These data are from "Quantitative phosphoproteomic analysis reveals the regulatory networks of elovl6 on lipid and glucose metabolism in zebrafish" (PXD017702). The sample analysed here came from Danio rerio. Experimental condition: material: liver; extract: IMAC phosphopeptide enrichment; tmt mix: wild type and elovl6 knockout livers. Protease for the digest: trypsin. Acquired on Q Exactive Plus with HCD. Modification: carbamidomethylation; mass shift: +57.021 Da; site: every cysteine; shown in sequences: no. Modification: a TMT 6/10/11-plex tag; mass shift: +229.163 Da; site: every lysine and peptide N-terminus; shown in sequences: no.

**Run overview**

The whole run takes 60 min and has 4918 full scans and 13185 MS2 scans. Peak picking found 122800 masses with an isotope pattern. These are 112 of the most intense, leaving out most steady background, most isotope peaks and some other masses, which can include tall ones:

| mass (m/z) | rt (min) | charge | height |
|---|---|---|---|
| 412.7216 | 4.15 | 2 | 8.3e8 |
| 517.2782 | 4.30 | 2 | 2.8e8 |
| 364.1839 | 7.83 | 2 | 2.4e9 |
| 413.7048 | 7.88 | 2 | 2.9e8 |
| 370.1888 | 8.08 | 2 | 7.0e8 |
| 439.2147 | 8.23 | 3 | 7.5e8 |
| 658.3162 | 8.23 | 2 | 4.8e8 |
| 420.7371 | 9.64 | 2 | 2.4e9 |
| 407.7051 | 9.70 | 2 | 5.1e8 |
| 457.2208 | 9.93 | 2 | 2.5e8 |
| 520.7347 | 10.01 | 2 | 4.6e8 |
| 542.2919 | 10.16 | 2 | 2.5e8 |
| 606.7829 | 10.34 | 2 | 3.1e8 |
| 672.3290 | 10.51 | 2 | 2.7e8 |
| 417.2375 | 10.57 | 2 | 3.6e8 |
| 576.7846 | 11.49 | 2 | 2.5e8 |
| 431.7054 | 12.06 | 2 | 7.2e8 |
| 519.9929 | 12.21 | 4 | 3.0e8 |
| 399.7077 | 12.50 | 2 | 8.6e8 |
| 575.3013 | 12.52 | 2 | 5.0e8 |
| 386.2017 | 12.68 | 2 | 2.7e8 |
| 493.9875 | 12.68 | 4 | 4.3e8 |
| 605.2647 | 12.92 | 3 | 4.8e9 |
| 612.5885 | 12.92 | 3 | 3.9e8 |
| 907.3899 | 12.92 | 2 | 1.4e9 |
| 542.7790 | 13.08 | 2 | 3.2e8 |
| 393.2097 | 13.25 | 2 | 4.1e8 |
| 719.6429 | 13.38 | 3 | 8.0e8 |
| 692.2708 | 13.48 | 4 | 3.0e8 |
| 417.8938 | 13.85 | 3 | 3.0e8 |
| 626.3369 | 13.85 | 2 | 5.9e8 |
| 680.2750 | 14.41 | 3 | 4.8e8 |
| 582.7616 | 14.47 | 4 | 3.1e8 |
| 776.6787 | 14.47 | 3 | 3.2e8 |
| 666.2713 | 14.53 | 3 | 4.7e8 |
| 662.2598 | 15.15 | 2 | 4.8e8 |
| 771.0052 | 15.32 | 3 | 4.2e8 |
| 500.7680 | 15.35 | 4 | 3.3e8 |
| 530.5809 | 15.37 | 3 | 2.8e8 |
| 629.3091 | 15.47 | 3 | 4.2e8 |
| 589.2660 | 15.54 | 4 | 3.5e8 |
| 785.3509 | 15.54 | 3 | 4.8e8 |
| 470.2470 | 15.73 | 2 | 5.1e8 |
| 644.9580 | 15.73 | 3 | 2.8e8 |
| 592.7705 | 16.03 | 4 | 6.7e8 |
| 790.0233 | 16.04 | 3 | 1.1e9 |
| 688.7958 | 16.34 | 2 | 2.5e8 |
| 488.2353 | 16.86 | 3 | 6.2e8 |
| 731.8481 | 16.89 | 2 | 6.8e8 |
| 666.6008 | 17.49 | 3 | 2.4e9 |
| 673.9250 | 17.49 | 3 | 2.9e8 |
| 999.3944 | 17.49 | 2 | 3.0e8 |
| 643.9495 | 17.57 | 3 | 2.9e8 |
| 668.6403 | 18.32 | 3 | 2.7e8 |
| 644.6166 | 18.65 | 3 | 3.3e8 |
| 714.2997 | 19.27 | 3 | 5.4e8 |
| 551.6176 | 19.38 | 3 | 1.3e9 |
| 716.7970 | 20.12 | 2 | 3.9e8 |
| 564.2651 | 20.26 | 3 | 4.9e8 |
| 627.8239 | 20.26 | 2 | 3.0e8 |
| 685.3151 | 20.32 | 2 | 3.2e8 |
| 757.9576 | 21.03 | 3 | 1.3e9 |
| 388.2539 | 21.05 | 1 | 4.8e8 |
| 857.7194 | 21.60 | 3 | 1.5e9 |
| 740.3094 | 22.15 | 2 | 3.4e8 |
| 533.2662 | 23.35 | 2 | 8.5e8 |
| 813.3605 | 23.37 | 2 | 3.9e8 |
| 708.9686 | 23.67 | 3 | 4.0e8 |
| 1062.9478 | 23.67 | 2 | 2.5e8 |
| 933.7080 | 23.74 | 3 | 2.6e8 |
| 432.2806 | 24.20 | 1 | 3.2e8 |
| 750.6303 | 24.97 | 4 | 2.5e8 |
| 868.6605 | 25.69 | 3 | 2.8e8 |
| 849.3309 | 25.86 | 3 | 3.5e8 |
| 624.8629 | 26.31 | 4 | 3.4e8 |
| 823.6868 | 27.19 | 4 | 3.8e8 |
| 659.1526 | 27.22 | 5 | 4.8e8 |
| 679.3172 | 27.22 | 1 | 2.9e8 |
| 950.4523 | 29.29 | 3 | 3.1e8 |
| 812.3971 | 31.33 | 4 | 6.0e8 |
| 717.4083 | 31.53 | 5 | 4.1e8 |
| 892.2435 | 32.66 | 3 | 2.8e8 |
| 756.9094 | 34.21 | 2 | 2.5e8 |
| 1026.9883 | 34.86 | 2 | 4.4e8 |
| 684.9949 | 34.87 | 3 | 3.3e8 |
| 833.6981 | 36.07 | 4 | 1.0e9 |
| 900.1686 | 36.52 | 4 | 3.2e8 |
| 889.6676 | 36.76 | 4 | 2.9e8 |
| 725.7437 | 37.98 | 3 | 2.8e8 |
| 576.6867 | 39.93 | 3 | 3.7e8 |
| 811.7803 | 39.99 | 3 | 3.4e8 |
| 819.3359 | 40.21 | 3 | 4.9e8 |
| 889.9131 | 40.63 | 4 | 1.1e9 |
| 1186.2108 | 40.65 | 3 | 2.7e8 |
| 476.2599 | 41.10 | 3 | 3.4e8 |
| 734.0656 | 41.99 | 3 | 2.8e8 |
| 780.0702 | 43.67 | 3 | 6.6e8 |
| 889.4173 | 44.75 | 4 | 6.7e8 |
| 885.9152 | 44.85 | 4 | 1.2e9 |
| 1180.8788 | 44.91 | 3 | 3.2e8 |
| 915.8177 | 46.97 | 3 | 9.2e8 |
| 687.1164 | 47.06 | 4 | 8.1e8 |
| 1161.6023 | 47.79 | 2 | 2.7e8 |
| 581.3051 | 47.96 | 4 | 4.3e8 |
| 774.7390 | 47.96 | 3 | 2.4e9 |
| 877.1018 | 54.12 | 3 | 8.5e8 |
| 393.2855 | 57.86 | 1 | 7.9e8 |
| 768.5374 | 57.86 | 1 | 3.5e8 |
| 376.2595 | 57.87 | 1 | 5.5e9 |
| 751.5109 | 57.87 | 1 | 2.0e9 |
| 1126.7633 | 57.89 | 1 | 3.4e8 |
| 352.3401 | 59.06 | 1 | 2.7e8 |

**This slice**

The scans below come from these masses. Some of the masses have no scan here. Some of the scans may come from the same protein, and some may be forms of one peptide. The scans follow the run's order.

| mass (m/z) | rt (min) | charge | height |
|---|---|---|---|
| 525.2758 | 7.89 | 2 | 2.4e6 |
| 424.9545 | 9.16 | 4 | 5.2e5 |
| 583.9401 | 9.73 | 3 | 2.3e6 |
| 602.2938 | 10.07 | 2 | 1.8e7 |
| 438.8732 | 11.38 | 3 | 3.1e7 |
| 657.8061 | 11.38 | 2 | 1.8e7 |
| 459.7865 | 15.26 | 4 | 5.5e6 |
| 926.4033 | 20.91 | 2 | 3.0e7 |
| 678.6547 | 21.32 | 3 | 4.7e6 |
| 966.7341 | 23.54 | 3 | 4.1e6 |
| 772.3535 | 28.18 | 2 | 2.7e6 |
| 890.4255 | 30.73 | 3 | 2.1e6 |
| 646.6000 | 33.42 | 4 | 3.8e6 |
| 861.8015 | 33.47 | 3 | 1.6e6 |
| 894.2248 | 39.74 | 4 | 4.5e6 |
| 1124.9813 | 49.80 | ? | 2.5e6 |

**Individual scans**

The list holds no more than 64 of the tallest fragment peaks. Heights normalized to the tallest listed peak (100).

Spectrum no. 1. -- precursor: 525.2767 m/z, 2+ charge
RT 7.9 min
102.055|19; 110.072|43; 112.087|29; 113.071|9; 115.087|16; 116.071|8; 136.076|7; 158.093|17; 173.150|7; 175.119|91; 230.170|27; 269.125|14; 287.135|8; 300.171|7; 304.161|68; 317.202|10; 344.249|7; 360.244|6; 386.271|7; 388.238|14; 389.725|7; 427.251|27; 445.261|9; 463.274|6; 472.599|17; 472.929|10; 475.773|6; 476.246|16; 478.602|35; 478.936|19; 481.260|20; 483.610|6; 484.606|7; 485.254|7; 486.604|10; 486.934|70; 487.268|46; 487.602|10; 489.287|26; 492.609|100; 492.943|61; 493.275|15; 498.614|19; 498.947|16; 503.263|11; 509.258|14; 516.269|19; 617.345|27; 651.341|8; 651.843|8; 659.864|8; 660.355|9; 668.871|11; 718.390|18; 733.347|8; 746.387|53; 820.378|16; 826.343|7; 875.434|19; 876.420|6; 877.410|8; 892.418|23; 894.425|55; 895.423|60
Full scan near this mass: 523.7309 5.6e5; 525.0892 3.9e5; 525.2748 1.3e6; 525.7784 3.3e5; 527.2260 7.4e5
Peptide matches:
  SATQEER | almost certain
From: Elongation factor RNA polymerase II (ell, Q6PEG4)
Peaks accounted for: 175.119 y1+ | 304.161 y2+ | 733.347 y6+ | 317.202 b1+ | 388.238 b2+ | 489.287 b3+ | 617.345 b4+ | 746.387 b5+ | 875.434 b6+ | 158.093 y1-NH3+ | 287.135 y2-NH3+ | 360.244 a2+ | 718.390 a5+ | 516.269 parent-H2O++ | 102.055 immonium E | 112.087 immonium R-NH3 | 230.170 cleaved tag

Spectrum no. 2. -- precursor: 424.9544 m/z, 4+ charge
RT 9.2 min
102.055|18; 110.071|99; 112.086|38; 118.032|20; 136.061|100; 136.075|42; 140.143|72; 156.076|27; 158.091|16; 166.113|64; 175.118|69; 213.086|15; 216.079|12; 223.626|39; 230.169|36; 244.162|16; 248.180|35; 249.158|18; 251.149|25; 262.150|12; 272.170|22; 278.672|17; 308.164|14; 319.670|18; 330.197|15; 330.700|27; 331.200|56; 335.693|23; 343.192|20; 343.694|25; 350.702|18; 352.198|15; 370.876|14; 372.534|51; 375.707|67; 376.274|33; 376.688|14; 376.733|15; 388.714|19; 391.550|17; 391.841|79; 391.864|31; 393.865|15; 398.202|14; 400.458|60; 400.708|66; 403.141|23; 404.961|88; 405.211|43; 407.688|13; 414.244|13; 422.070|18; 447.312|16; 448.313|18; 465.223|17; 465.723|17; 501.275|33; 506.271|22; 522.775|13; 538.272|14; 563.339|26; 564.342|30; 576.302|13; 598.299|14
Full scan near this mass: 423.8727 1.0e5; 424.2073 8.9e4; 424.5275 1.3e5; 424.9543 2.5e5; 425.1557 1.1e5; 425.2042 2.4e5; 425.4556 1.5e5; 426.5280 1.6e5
Peptide matches:
  TRS[+79.9663]NPEGAEDRR | more likely than not
  T[+79.9663]RSNPEGAEDRR | less likely
From: BRISC and BRCA1-A complex member 1 (babam1, Q6AXK4)
Peaks accounted for under the best match: 175.118 y1+ | 166.113 y2++ | 223.626 y3++ | 465.223 y8++ | 244.162 b2++ | 158.091 y1-NH3+ | 407.688 y7-H2O++ | 278.672 b3-H3PO4++ | 335.693 b4-H3PO4++ | 400.458 parent-H3PO4++++ | 102.055 immonium E | 112.086 immonium R-NH3 | 230.169 cleaved tag | 400.708 parent-H3PO4++++ 13C | 465.723 y8++ 13C

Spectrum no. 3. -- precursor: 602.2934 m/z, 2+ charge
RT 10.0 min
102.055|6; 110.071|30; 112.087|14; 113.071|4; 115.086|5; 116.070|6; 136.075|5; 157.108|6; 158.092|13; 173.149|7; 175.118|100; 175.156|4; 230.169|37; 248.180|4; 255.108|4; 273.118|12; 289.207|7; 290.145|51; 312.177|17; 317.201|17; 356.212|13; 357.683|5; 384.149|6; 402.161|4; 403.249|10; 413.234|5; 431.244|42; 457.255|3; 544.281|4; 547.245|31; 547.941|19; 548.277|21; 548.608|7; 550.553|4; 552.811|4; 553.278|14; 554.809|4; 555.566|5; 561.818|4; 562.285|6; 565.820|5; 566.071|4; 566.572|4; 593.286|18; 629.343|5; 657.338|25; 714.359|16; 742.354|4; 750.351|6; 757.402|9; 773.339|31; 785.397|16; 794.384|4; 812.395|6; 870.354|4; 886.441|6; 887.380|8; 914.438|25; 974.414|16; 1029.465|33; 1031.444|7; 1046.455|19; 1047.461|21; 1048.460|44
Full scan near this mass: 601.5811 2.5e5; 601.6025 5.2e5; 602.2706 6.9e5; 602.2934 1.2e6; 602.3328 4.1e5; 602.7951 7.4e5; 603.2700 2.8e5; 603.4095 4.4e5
Peptide matches:
  SNPEGAEDR | almost certain
From: BRISC and BRCA1-A complex member 1 (babam1, Q6AXK4)
Peaks accounted for: 175.118 y1+ | 290.145 y2+ | 547.245 y5+ | 773.339 y7+ | 887.380 y8+ | 317.201 b1+ | 431.244 b2+ | 657.338 b4+ | 714.359 b5+ | 785.397 b6+ | 914.438 b7+ | 1029.465 b8+ | 157.108 y1-H2O+ | 158.092 y1-NH3+ | 273.118 y2-NH3+ | 402.161 y3-NH3+ | 870.354 y8-NH3+ | 413.234 b2-H2O+ | 289.207 a1+ | 403.249 a2+ | 629.343 a4+ | 757.402 a6+ | 886.441 a7+ | 593.286 parent-H2O++ | 102.055 immonium E | 112.087 immonium R-NH3 | 230.169 cleaved tag

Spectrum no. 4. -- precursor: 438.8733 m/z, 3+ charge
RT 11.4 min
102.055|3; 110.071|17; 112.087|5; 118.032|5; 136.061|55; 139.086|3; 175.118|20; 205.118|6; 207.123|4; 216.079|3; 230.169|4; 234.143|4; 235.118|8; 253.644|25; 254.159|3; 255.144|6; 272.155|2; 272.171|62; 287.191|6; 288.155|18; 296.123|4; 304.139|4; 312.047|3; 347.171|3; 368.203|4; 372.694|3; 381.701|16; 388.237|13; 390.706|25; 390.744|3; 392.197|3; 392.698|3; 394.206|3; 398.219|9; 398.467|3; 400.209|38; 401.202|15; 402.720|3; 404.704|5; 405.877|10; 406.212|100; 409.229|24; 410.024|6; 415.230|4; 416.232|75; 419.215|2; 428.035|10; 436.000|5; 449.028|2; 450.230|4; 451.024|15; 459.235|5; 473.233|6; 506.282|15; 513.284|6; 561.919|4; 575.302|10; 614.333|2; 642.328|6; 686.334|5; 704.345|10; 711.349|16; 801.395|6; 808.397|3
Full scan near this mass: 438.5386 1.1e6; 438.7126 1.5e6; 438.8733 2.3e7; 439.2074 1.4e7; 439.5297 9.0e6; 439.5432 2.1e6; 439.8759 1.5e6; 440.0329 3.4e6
Peptide matches:
  GEPES[+79.9663]PHPR | almost certain
From: Transmembrane protein 88a isoform X1 (tmem88a, A0AC58GJ50)
Peaks accounted for: 175.118 y1+ | 272.171 y2+ | 409.229 y3+ | 205.118 y3++ | 506.282 y4+ | 253.644 y4++ | 287.191 b1+ | 416.232 b2+ | 513.284 b3+ | 642.328 b4+ | 254.159 y2-H2O+ | 255.144 y2-NH3+ | 575.302 y5-H3PO4+ | 288.155 y5-H3PO4++ | 704.345 y6-H3PO4+ | 801.395 y7-H3PO4+ | 401.202 y7-H3PO4++ | 398.219 b2-H2O+ | 711.349 b5-H3PO4+ | 808.397 b6-H3PO4+ | 473.233 b7-H3PO4++ | 388.237 a2+ | 614.333 a4+ | 406.212 parent-H3PO4+++ | 207.123 int(PH-CO) | 235.118 int(PH) | 102.055 immonium E | 110.071 immonium H | 112.087 immonium R-NH3 | 230.169 cleaved tag

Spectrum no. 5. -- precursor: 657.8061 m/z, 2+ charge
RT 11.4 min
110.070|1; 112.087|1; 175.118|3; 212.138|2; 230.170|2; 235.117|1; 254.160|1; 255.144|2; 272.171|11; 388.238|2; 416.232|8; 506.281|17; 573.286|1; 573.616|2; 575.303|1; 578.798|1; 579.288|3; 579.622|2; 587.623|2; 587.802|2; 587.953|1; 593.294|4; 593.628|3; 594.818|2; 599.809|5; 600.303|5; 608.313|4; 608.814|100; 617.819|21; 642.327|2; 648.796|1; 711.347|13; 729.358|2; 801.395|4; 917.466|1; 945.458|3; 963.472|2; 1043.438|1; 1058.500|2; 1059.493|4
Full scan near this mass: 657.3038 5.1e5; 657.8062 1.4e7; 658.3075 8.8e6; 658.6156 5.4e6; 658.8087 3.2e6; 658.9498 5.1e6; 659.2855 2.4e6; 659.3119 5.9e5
The same neutral mass as scan 4, at another charge and at about the same time. Recurring here: that scan's b2+, b4+, y1+, y2+ and y4+.
Peptide matches:
  GEPES[+79.9663]PHPR | almost certain
From: Transmembrane protein 88a isoform X1 (tmem88a, A0AC58GJ50)
Peaks accounted for: 175.118 y1+ | 272.171 y2+ | 506.281 y4+ | 416.232 b2+ | 642.327 b4+ | 1043.438 b7+ | 254.160 y2-H2O+ | 255.144 y2-NH3+ | 575.303 y5-H3PO4+ | 801.395 y7-H3PO4+ | 711.347 b5-H3PO4+ | 945.458 b7-H3PO4+ | 388.238 a2+ | 608.814 parent-H3PO4++ | 648.796 parent-H2O++ | 235.117 int(PH) | 110.070 immonium H | 112.087 immonium R-NH3 | 230.170 cleaved tag

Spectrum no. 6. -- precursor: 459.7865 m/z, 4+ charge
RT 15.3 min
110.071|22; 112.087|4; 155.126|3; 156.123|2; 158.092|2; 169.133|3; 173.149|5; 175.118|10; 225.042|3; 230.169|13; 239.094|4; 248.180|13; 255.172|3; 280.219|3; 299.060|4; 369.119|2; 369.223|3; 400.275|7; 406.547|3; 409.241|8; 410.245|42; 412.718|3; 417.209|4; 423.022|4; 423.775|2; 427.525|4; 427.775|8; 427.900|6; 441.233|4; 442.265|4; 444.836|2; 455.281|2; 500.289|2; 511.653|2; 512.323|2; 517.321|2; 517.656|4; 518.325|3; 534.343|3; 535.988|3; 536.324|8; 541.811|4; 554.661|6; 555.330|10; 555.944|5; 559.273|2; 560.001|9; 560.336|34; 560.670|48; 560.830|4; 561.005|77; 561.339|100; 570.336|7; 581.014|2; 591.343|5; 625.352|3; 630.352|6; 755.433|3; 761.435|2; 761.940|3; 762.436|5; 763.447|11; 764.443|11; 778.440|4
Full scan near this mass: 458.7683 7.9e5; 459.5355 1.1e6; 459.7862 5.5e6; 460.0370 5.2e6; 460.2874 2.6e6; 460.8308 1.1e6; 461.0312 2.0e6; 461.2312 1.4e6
Peptide matches: no confident match

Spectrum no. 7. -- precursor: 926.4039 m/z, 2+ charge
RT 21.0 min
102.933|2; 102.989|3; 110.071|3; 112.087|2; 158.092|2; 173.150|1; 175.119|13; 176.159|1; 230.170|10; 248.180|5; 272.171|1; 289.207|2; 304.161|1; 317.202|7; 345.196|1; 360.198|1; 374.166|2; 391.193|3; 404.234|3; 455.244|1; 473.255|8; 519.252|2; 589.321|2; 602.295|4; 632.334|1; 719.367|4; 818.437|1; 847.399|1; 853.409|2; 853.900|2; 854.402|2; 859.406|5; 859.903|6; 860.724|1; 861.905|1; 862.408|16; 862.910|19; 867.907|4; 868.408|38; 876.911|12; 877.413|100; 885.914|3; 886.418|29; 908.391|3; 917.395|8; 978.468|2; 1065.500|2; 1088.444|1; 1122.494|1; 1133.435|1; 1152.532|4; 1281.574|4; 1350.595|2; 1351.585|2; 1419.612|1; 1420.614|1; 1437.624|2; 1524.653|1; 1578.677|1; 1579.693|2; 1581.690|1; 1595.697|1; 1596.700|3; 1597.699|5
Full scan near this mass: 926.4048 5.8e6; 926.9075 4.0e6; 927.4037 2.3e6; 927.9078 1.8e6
Peptide matches: not identified

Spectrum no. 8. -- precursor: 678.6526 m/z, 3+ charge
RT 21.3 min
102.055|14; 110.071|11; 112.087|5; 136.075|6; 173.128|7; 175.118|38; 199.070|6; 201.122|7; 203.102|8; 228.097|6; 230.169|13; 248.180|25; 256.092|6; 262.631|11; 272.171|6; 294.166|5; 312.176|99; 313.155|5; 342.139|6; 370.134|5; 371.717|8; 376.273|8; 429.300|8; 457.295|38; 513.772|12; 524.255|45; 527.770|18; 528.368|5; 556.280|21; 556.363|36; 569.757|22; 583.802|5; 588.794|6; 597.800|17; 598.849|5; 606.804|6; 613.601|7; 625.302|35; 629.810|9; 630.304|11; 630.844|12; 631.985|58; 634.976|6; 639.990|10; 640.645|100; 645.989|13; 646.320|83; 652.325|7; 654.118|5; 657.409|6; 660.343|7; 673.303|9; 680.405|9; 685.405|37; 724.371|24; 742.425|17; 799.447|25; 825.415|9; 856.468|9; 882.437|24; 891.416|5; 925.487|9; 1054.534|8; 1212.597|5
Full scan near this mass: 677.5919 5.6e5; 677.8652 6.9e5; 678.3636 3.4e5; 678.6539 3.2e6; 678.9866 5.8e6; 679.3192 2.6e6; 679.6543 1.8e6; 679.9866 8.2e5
Peptide matches:
  AGVVEGGGS[+79.9663]EGTVTPDHR | almost certain
From: Phosphatidylinositol 4-phosphate 5-kinase type-1 alpha isoform X1 (pip5k1ab, A0A8M9PD30)
Peaks accounted for: 175.118 y1+ | 312.176 y2+ | 524.255 y4+ | 262.631 y4++ | 625.302 y5+ | 313.155 y5++ | 724.371 y6+ | 825.415 y7+ | 882.437 y8+ | 457.295 b3+ | 556.363 b4+ | 685.405 b5+ | 742.425 b6+ | 799.447 b7+ | 856.468 b8+ | 294.166 y2-H2O+ | 925.487 b9-H3PO4+ | 1054.534 b10-H3PO4+ | 1212.597 b12-H3PO4+ | 429.300 a3+ | 528.368 a4+ | 657.409 a5+ | 645.989 parent-H3PO4+++ | 173.128 int(TV-CO) | 201.122 int(TV) | 102.055 immonium E | 110.071 immonium H | 112.087 immonium R-NH3 | 230.169 cleaved tag

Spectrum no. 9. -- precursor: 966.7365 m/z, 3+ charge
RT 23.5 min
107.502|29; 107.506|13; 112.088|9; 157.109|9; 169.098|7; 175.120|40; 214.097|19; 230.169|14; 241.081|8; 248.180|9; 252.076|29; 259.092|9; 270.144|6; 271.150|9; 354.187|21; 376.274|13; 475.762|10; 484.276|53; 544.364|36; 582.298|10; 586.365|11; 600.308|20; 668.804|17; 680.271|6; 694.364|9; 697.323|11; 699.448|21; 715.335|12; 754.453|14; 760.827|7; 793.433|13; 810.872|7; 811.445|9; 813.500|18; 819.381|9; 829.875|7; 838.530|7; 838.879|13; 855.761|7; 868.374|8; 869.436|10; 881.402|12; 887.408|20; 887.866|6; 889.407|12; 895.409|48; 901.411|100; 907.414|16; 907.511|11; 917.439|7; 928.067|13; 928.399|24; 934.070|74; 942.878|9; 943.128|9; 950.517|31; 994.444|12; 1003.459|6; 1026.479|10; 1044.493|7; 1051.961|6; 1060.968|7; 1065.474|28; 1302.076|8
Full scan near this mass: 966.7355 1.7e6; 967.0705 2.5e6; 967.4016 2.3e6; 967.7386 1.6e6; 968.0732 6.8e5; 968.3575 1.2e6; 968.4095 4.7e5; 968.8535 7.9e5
Peptide matches: no confident match

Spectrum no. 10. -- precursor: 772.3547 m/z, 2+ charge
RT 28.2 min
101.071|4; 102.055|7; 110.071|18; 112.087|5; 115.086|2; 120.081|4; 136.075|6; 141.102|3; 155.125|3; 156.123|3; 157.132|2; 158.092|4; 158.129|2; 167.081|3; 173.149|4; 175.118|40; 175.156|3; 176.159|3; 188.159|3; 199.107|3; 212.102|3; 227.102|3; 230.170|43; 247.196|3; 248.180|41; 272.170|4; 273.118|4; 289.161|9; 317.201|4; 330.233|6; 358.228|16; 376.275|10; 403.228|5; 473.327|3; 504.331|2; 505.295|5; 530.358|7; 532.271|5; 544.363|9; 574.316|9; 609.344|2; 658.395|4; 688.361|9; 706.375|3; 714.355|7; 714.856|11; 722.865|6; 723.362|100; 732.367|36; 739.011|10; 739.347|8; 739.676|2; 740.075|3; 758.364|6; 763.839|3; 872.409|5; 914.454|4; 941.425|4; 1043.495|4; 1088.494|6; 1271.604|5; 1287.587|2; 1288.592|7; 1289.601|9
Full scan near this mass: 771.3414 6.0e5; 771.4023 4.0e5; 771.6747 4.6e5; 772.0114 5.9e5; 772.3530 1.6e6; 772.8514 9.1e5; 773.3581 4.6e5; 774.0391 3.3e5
Peptide matches:
  QFS[+79.9663]NPEEIDR | almost certain
From: Pdgfa-associated protein 1a (pdap1a, Q7SZD2)
Peaks accounted for: 175.118 y1+ | 403.228 y3+ | 532.271 y4+ | 758.364 y6+ | 872.409 y7+ | 358.228 b1+ | 505.295 b2+ | 158.092 y1-NH3+ | 273.118 y2-NH3+ | 941.425 y8-H3PO4+ | 1088.494 y9-H3PO4+ | 574.316 b3-H3PO4+ | 688.361 b4-H3PO4+ | 914.454 b6-H3PO4+ | 1043.495 b7-H3PO4+ | 1271.604 b9-H3PO4+ | 330.233 a1+ | 723.362 parent-H3PO4++ | 763.839 parent-NH3++ | 199.107 int(PE-CO) | 212.102 int(NP) | 227.102 int(PE) | 101.071 immonium Q | 102.055 immonium E | 112.087 immonium R-NH3 | 120.081 immonium F | 230.170 cleaved tag

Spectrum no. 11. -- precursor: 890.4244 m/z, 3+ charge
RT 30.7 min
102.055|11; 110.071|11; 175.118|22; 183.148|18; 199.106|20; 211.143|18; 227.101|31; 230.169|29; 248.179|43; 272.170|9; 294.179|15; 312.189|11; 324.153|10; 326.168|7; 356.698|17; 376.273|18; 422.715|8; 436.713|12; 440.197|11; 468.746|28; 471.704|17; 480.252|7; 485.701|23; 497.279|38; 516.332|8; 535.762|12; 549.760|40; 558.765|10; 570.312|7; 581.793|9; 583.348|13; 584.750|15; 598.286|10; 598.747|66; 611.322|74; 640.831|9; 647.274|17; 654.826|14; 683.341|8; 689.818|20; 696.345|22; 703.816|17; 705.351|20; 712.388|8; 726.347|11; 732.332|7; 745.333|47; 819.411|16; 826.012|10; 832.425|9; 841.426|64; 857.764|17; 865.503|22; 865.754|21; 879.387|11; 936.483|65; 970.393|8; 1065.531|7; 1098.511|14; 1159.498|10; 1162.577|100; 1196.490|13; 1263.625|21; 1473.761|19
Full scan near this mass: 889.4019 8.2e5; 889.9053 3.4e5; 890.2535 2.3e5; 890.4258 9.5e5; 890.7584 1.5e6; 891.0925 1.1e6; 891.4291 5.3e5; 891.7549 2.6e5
Peptide matches:
  RQS[+79.9663]ECPEPLTPEPLDNPPQR | almost certain
From: Transmembrane protein 237B (tmem237b, Q66IE4)
Peaks accounted for: 175.118 y1+ | 497.279 y4+ | 611.322 y5+ | 726.347 y6+ | 936.483 y8+ | 468.746 y8++ | 1065.531 y9+ | 1162.577 y10+ | 581.793 y10++ | 1263.625 y11+ | 1473.761 y13+ | 970.393 b5+ | 485.701 b5++ | 1196.490 b7+ | 598.747 b7++ | 647.274 b8++ | 703.816 b9++ | 480.252 y4-NH3+ | 841.426 y15-H2O++ | 583.348 b3-H3PO4+ | 712.388 b4-H3PO4+ | 356.698 b4-H3PO4++ | 436.713 b5-H3PO4++ | 1098.511 b7-H3PO4+ | 549.760 b7-H3PO4++ | 598.286 b8-H3PO4++ | 654.826 b9-H3PO4++ | 705.351 b10-H3PO4++ | 745.333 b10-H2O++ | 857.764 parent-H3PO4+++ | 183.148 int(PL-CO) | 199.106 int(TP) | 211.143 int(PL) | 227.101 int(PE) | 294.179 int(PLT-H2O) | 312.189 int(PLT) | 324.153 int(PEP) | 326.168 int(PLD) | 102.055 immonium E | 230.169 cleaved tag

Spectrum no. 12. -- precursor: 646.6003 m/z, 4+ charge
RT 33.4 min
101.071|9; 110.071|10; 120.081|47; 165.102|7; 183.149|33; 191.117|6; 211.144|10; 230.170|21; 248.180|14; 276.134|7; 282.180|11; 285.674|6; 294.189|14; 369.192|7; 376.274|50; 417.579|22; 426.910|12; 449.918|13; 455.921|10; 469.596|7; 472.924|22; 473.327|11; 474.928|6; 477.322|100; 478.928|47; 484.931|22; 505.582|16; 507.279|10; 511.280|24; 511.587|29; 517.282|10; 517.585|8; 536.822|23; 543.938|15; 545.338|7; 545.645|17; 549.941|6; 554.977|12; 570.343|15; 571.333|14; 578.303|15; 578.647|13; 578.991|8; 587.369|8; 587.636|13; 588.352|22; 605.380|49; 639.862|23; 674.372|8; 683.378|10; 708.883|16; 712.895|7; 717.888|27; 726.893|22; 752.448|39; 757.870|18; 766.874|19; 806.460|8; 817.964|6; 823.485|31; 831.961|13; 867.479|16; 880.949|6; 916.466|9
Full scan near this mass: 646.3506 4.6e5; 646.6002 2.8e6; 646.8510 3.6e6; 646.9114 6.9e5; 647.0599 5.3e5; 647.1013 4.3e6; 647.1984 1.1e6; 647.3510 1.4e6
Peptide matches:
  LEKQDS[+79.9663]HSSPIAFQTK | almost certain
From: Integrator complex subunit 12 (ints12, Q6IQU7)
Peaks accounted for: 376.274 y1+ | 477.322 y2+ | 605.380 y3+ | 752.448 y4+ | 823.485 y5+ | 536.822 b5++ | 517.585 b9+++ | 549.941 b10+++ | 880.949 b11++ | 587.636 b11+++ | 916.466 b12++ | 587.369 y3-H2O+ | 588.352 y3-NH3+ | 294.189 y3-H2O++ | 806.460 y5-NH3+ | 571.333 b6-H3PO4++ | 639.862 b7-H3PO4++ | 683.378 b8-H3PO4++ | 726.893 b9-H3PO4++ | 766.874 b9-H2O++ | 831.961 b11-H3PO4++ | 867.479 b12-H3PO4++ | 183.149 int(PI-CO) | 211.144 int(PI) | 276.134 int(FQ) | 282.180 int(PIA) | 101.071 immonium Q | 110.071 immonium H | 120.081 immonium F | 230.170 cleaved tag

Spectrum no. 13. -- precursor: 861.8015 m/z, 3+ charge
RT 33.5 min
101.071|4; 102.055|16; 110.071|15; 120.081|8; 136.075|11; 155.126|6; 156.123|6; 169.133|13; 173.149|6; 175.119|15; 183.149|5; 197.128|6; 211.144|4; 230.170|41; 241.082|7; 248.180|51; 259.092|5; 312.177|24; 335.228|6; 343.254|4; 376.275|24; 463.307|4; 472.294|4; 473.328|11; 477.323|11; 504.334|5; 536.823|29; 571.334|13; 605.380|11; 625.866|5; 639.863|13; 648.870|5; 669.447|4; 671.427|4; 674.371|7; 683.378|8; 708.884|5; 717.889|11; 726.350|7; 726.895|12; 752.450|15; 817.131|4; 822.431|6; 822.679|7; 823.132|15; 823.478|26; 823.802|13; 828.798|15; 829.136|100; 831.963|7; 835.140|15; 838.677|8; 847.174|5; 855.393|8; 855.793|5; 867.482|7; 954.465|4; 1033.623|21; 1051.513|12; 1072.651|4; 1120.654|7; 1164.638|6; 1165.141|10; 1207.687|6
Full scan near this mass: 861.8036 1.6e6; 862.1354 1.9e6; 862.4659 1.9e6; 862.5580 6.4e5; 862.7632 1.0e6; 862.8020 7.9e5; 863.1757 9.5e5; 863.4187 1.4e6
Same neutral mass as scan 12, in a different charge state and at about the same time. Shared peaks include that scan's b5++, y1+, y2+, y3+ and y4+.
Peptide matches:
  LEKQDS[+79.9663]HSSPIAFQTK | almost certain
From: Integrator complex subunit 12 (ints12, Q6IQU7)
Peaks accounted for: 376.275 y1+ | 477.323 y2+ | 605.380 y3+ | 752.450 y4+ | 1033.623 y7+ | 1120.654 y8+ | 1207.687 y9+ | 343.254 b1+ | 472.294 b2+ | 536.823 b5++ | 571.334 b6-H3PO4++ | 639.863 b7-H3PO4++ | 683.378 b8-H3PO4++ | 726.895 b9-H3PO4++ | 831.963 b11-H3PO4++ | 867.482 b12-H3PO4++ | 829.136 parent-H3PO4+++ | 855.793 parent-H2O+++ | 183.149 int(PI-CO) | 211.144 int(PI) | 101.071 immonium Q | 102.055 immonium E | 110.071 immonium H | 120.081 immonium F | 230.170 cleaved tag

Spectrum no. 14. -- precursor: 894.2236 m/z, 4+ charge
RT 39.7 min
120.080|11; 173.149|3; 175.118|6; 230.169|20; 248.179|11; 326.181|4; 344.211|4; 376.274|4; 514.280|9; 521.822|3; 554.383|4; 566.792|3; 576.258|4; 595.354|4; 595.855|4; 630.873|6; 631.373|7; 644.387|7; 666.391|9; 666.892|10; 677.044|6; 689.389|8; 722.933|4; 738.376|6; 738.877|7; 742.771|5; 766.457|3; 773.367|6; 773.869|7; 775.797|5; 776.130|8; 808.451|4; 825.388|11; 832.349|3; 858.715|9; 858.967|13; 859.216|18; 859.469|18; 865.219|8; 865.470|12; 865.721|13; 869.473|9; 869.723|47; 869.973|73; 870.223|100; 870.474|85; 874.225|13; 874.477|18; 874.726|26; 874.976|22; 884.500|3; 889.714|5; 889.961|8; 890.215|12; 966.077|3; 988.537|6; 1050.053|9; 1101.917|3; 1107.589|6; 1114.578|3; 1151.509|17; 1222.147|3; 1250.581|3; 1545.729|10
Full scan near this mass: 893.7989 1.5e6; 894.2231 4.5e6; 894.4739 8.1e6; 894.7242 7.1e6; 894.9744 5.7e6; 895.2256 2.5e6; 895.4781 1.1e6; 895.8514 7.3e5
Peptide matches:
  NTS[+79.9663]YKTLEPVKPPTVPNDYMTSPAR | about even
  NT[+79.9663]SYKTLEPVKPPTVPNDYMTSPAR | less likely
From: Abl interactor 1a isoform X1 (abi1a, A0A8M3AND6)
Peaks accounted for under the best match: 175.118 y1+ | 825.388 y7+ | 1151.509 y10+ | 576.258 y10++ | 1250.581 y11+ | 1545.729 y14+ | 773.367 y14++ | 1050.053 y17++ | 1114.578 y18++ | 344.211 b1+ | 566.792 b5++ | 738.376 b8++ | 677.044 b11+++ | 808.451 b15+++ | 326.181 y3-NH3+ | 514.280 b3-H3PO4+ | 689.389 b8-H3PO4++ | 966.077 b11-H3PO4++ | 869.723 parent-H3PO4++++ | 889.714 parent-H2O++++ | 889.961 parent-NH3++++ | 554.383 int(PVK) | 230.169 cleaved tag | 738.877 b8++ 13C | 773.869 y14++ 13C | 869.973 parent-H3PO4++++ 13C | 870.223 parent-H3PO4++++ 13C2 | 870.474 parent-H3PO4++++ 13C3 | 890.215 parent-NH3++++ 13C

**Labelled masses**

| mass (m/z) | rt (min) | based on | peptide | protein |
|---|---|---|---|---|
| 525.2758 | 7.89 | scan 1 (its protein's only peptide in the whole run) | SATQEER | ell (rests on one peptide) |
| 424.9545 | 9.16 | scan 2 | TRS[+79.9663]NPEGAEDRR (site uncertain) | babam1 |
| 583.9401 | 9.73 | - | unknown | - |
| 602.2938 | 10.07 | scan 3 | SNPEGAEDR | babam1 |
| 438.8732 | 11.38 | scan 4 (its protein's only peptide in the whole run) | GEPES[+79.9663]PHPR | tmem88a (rests on one peptide) |
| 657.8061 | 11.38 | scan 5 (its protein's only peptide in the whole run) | GEPES[+79.9663]PHPR | tmem88a (rests on one peptide) |
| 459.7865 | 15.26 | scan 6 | unknown | - |
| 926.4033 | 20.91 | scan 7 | unknown | - |
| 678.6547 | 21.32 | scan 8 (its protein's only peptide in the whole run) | AGVVEGGGS[+79.9663]EGTVTPDHR | pip5k1ab (rests on one peptide) |
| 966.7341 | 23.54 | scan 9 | unknown | - |
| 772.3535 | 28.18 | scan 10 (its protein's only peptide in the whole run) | QFS[+79.9663]NPEEIDR | pdap1a (rests on one peptide) |
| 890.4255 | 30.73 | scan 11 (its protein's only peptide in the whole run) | RQS[+79.9663]ECPEPLTPEPLDNPPQR | tmem237b (rests on one peptide) |
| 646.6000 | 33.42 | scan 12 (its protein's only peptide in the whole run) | LEKQDS[+79.9663]HSSPIAFQTK | ints12 (rests on one peptide) |
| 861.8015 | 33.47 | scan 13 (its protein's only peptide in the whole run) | LEKQDS[+79.9663]HSSPIAFQTK | ints12 (rests on one peptide) |
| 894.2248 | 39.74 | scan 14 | NTS[+79.9663]YKTLEPVKPPTVPNDYMTSPAR (site uncertain) | abi1a |
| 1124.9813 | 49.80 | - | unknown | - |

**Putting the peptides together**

- Scans 2 and 3: 2 peptides of BRISC and BRCA1-A complex member 1 (babam1, Q6AXK4). These scans cover residues 22-33 of its 370 residues.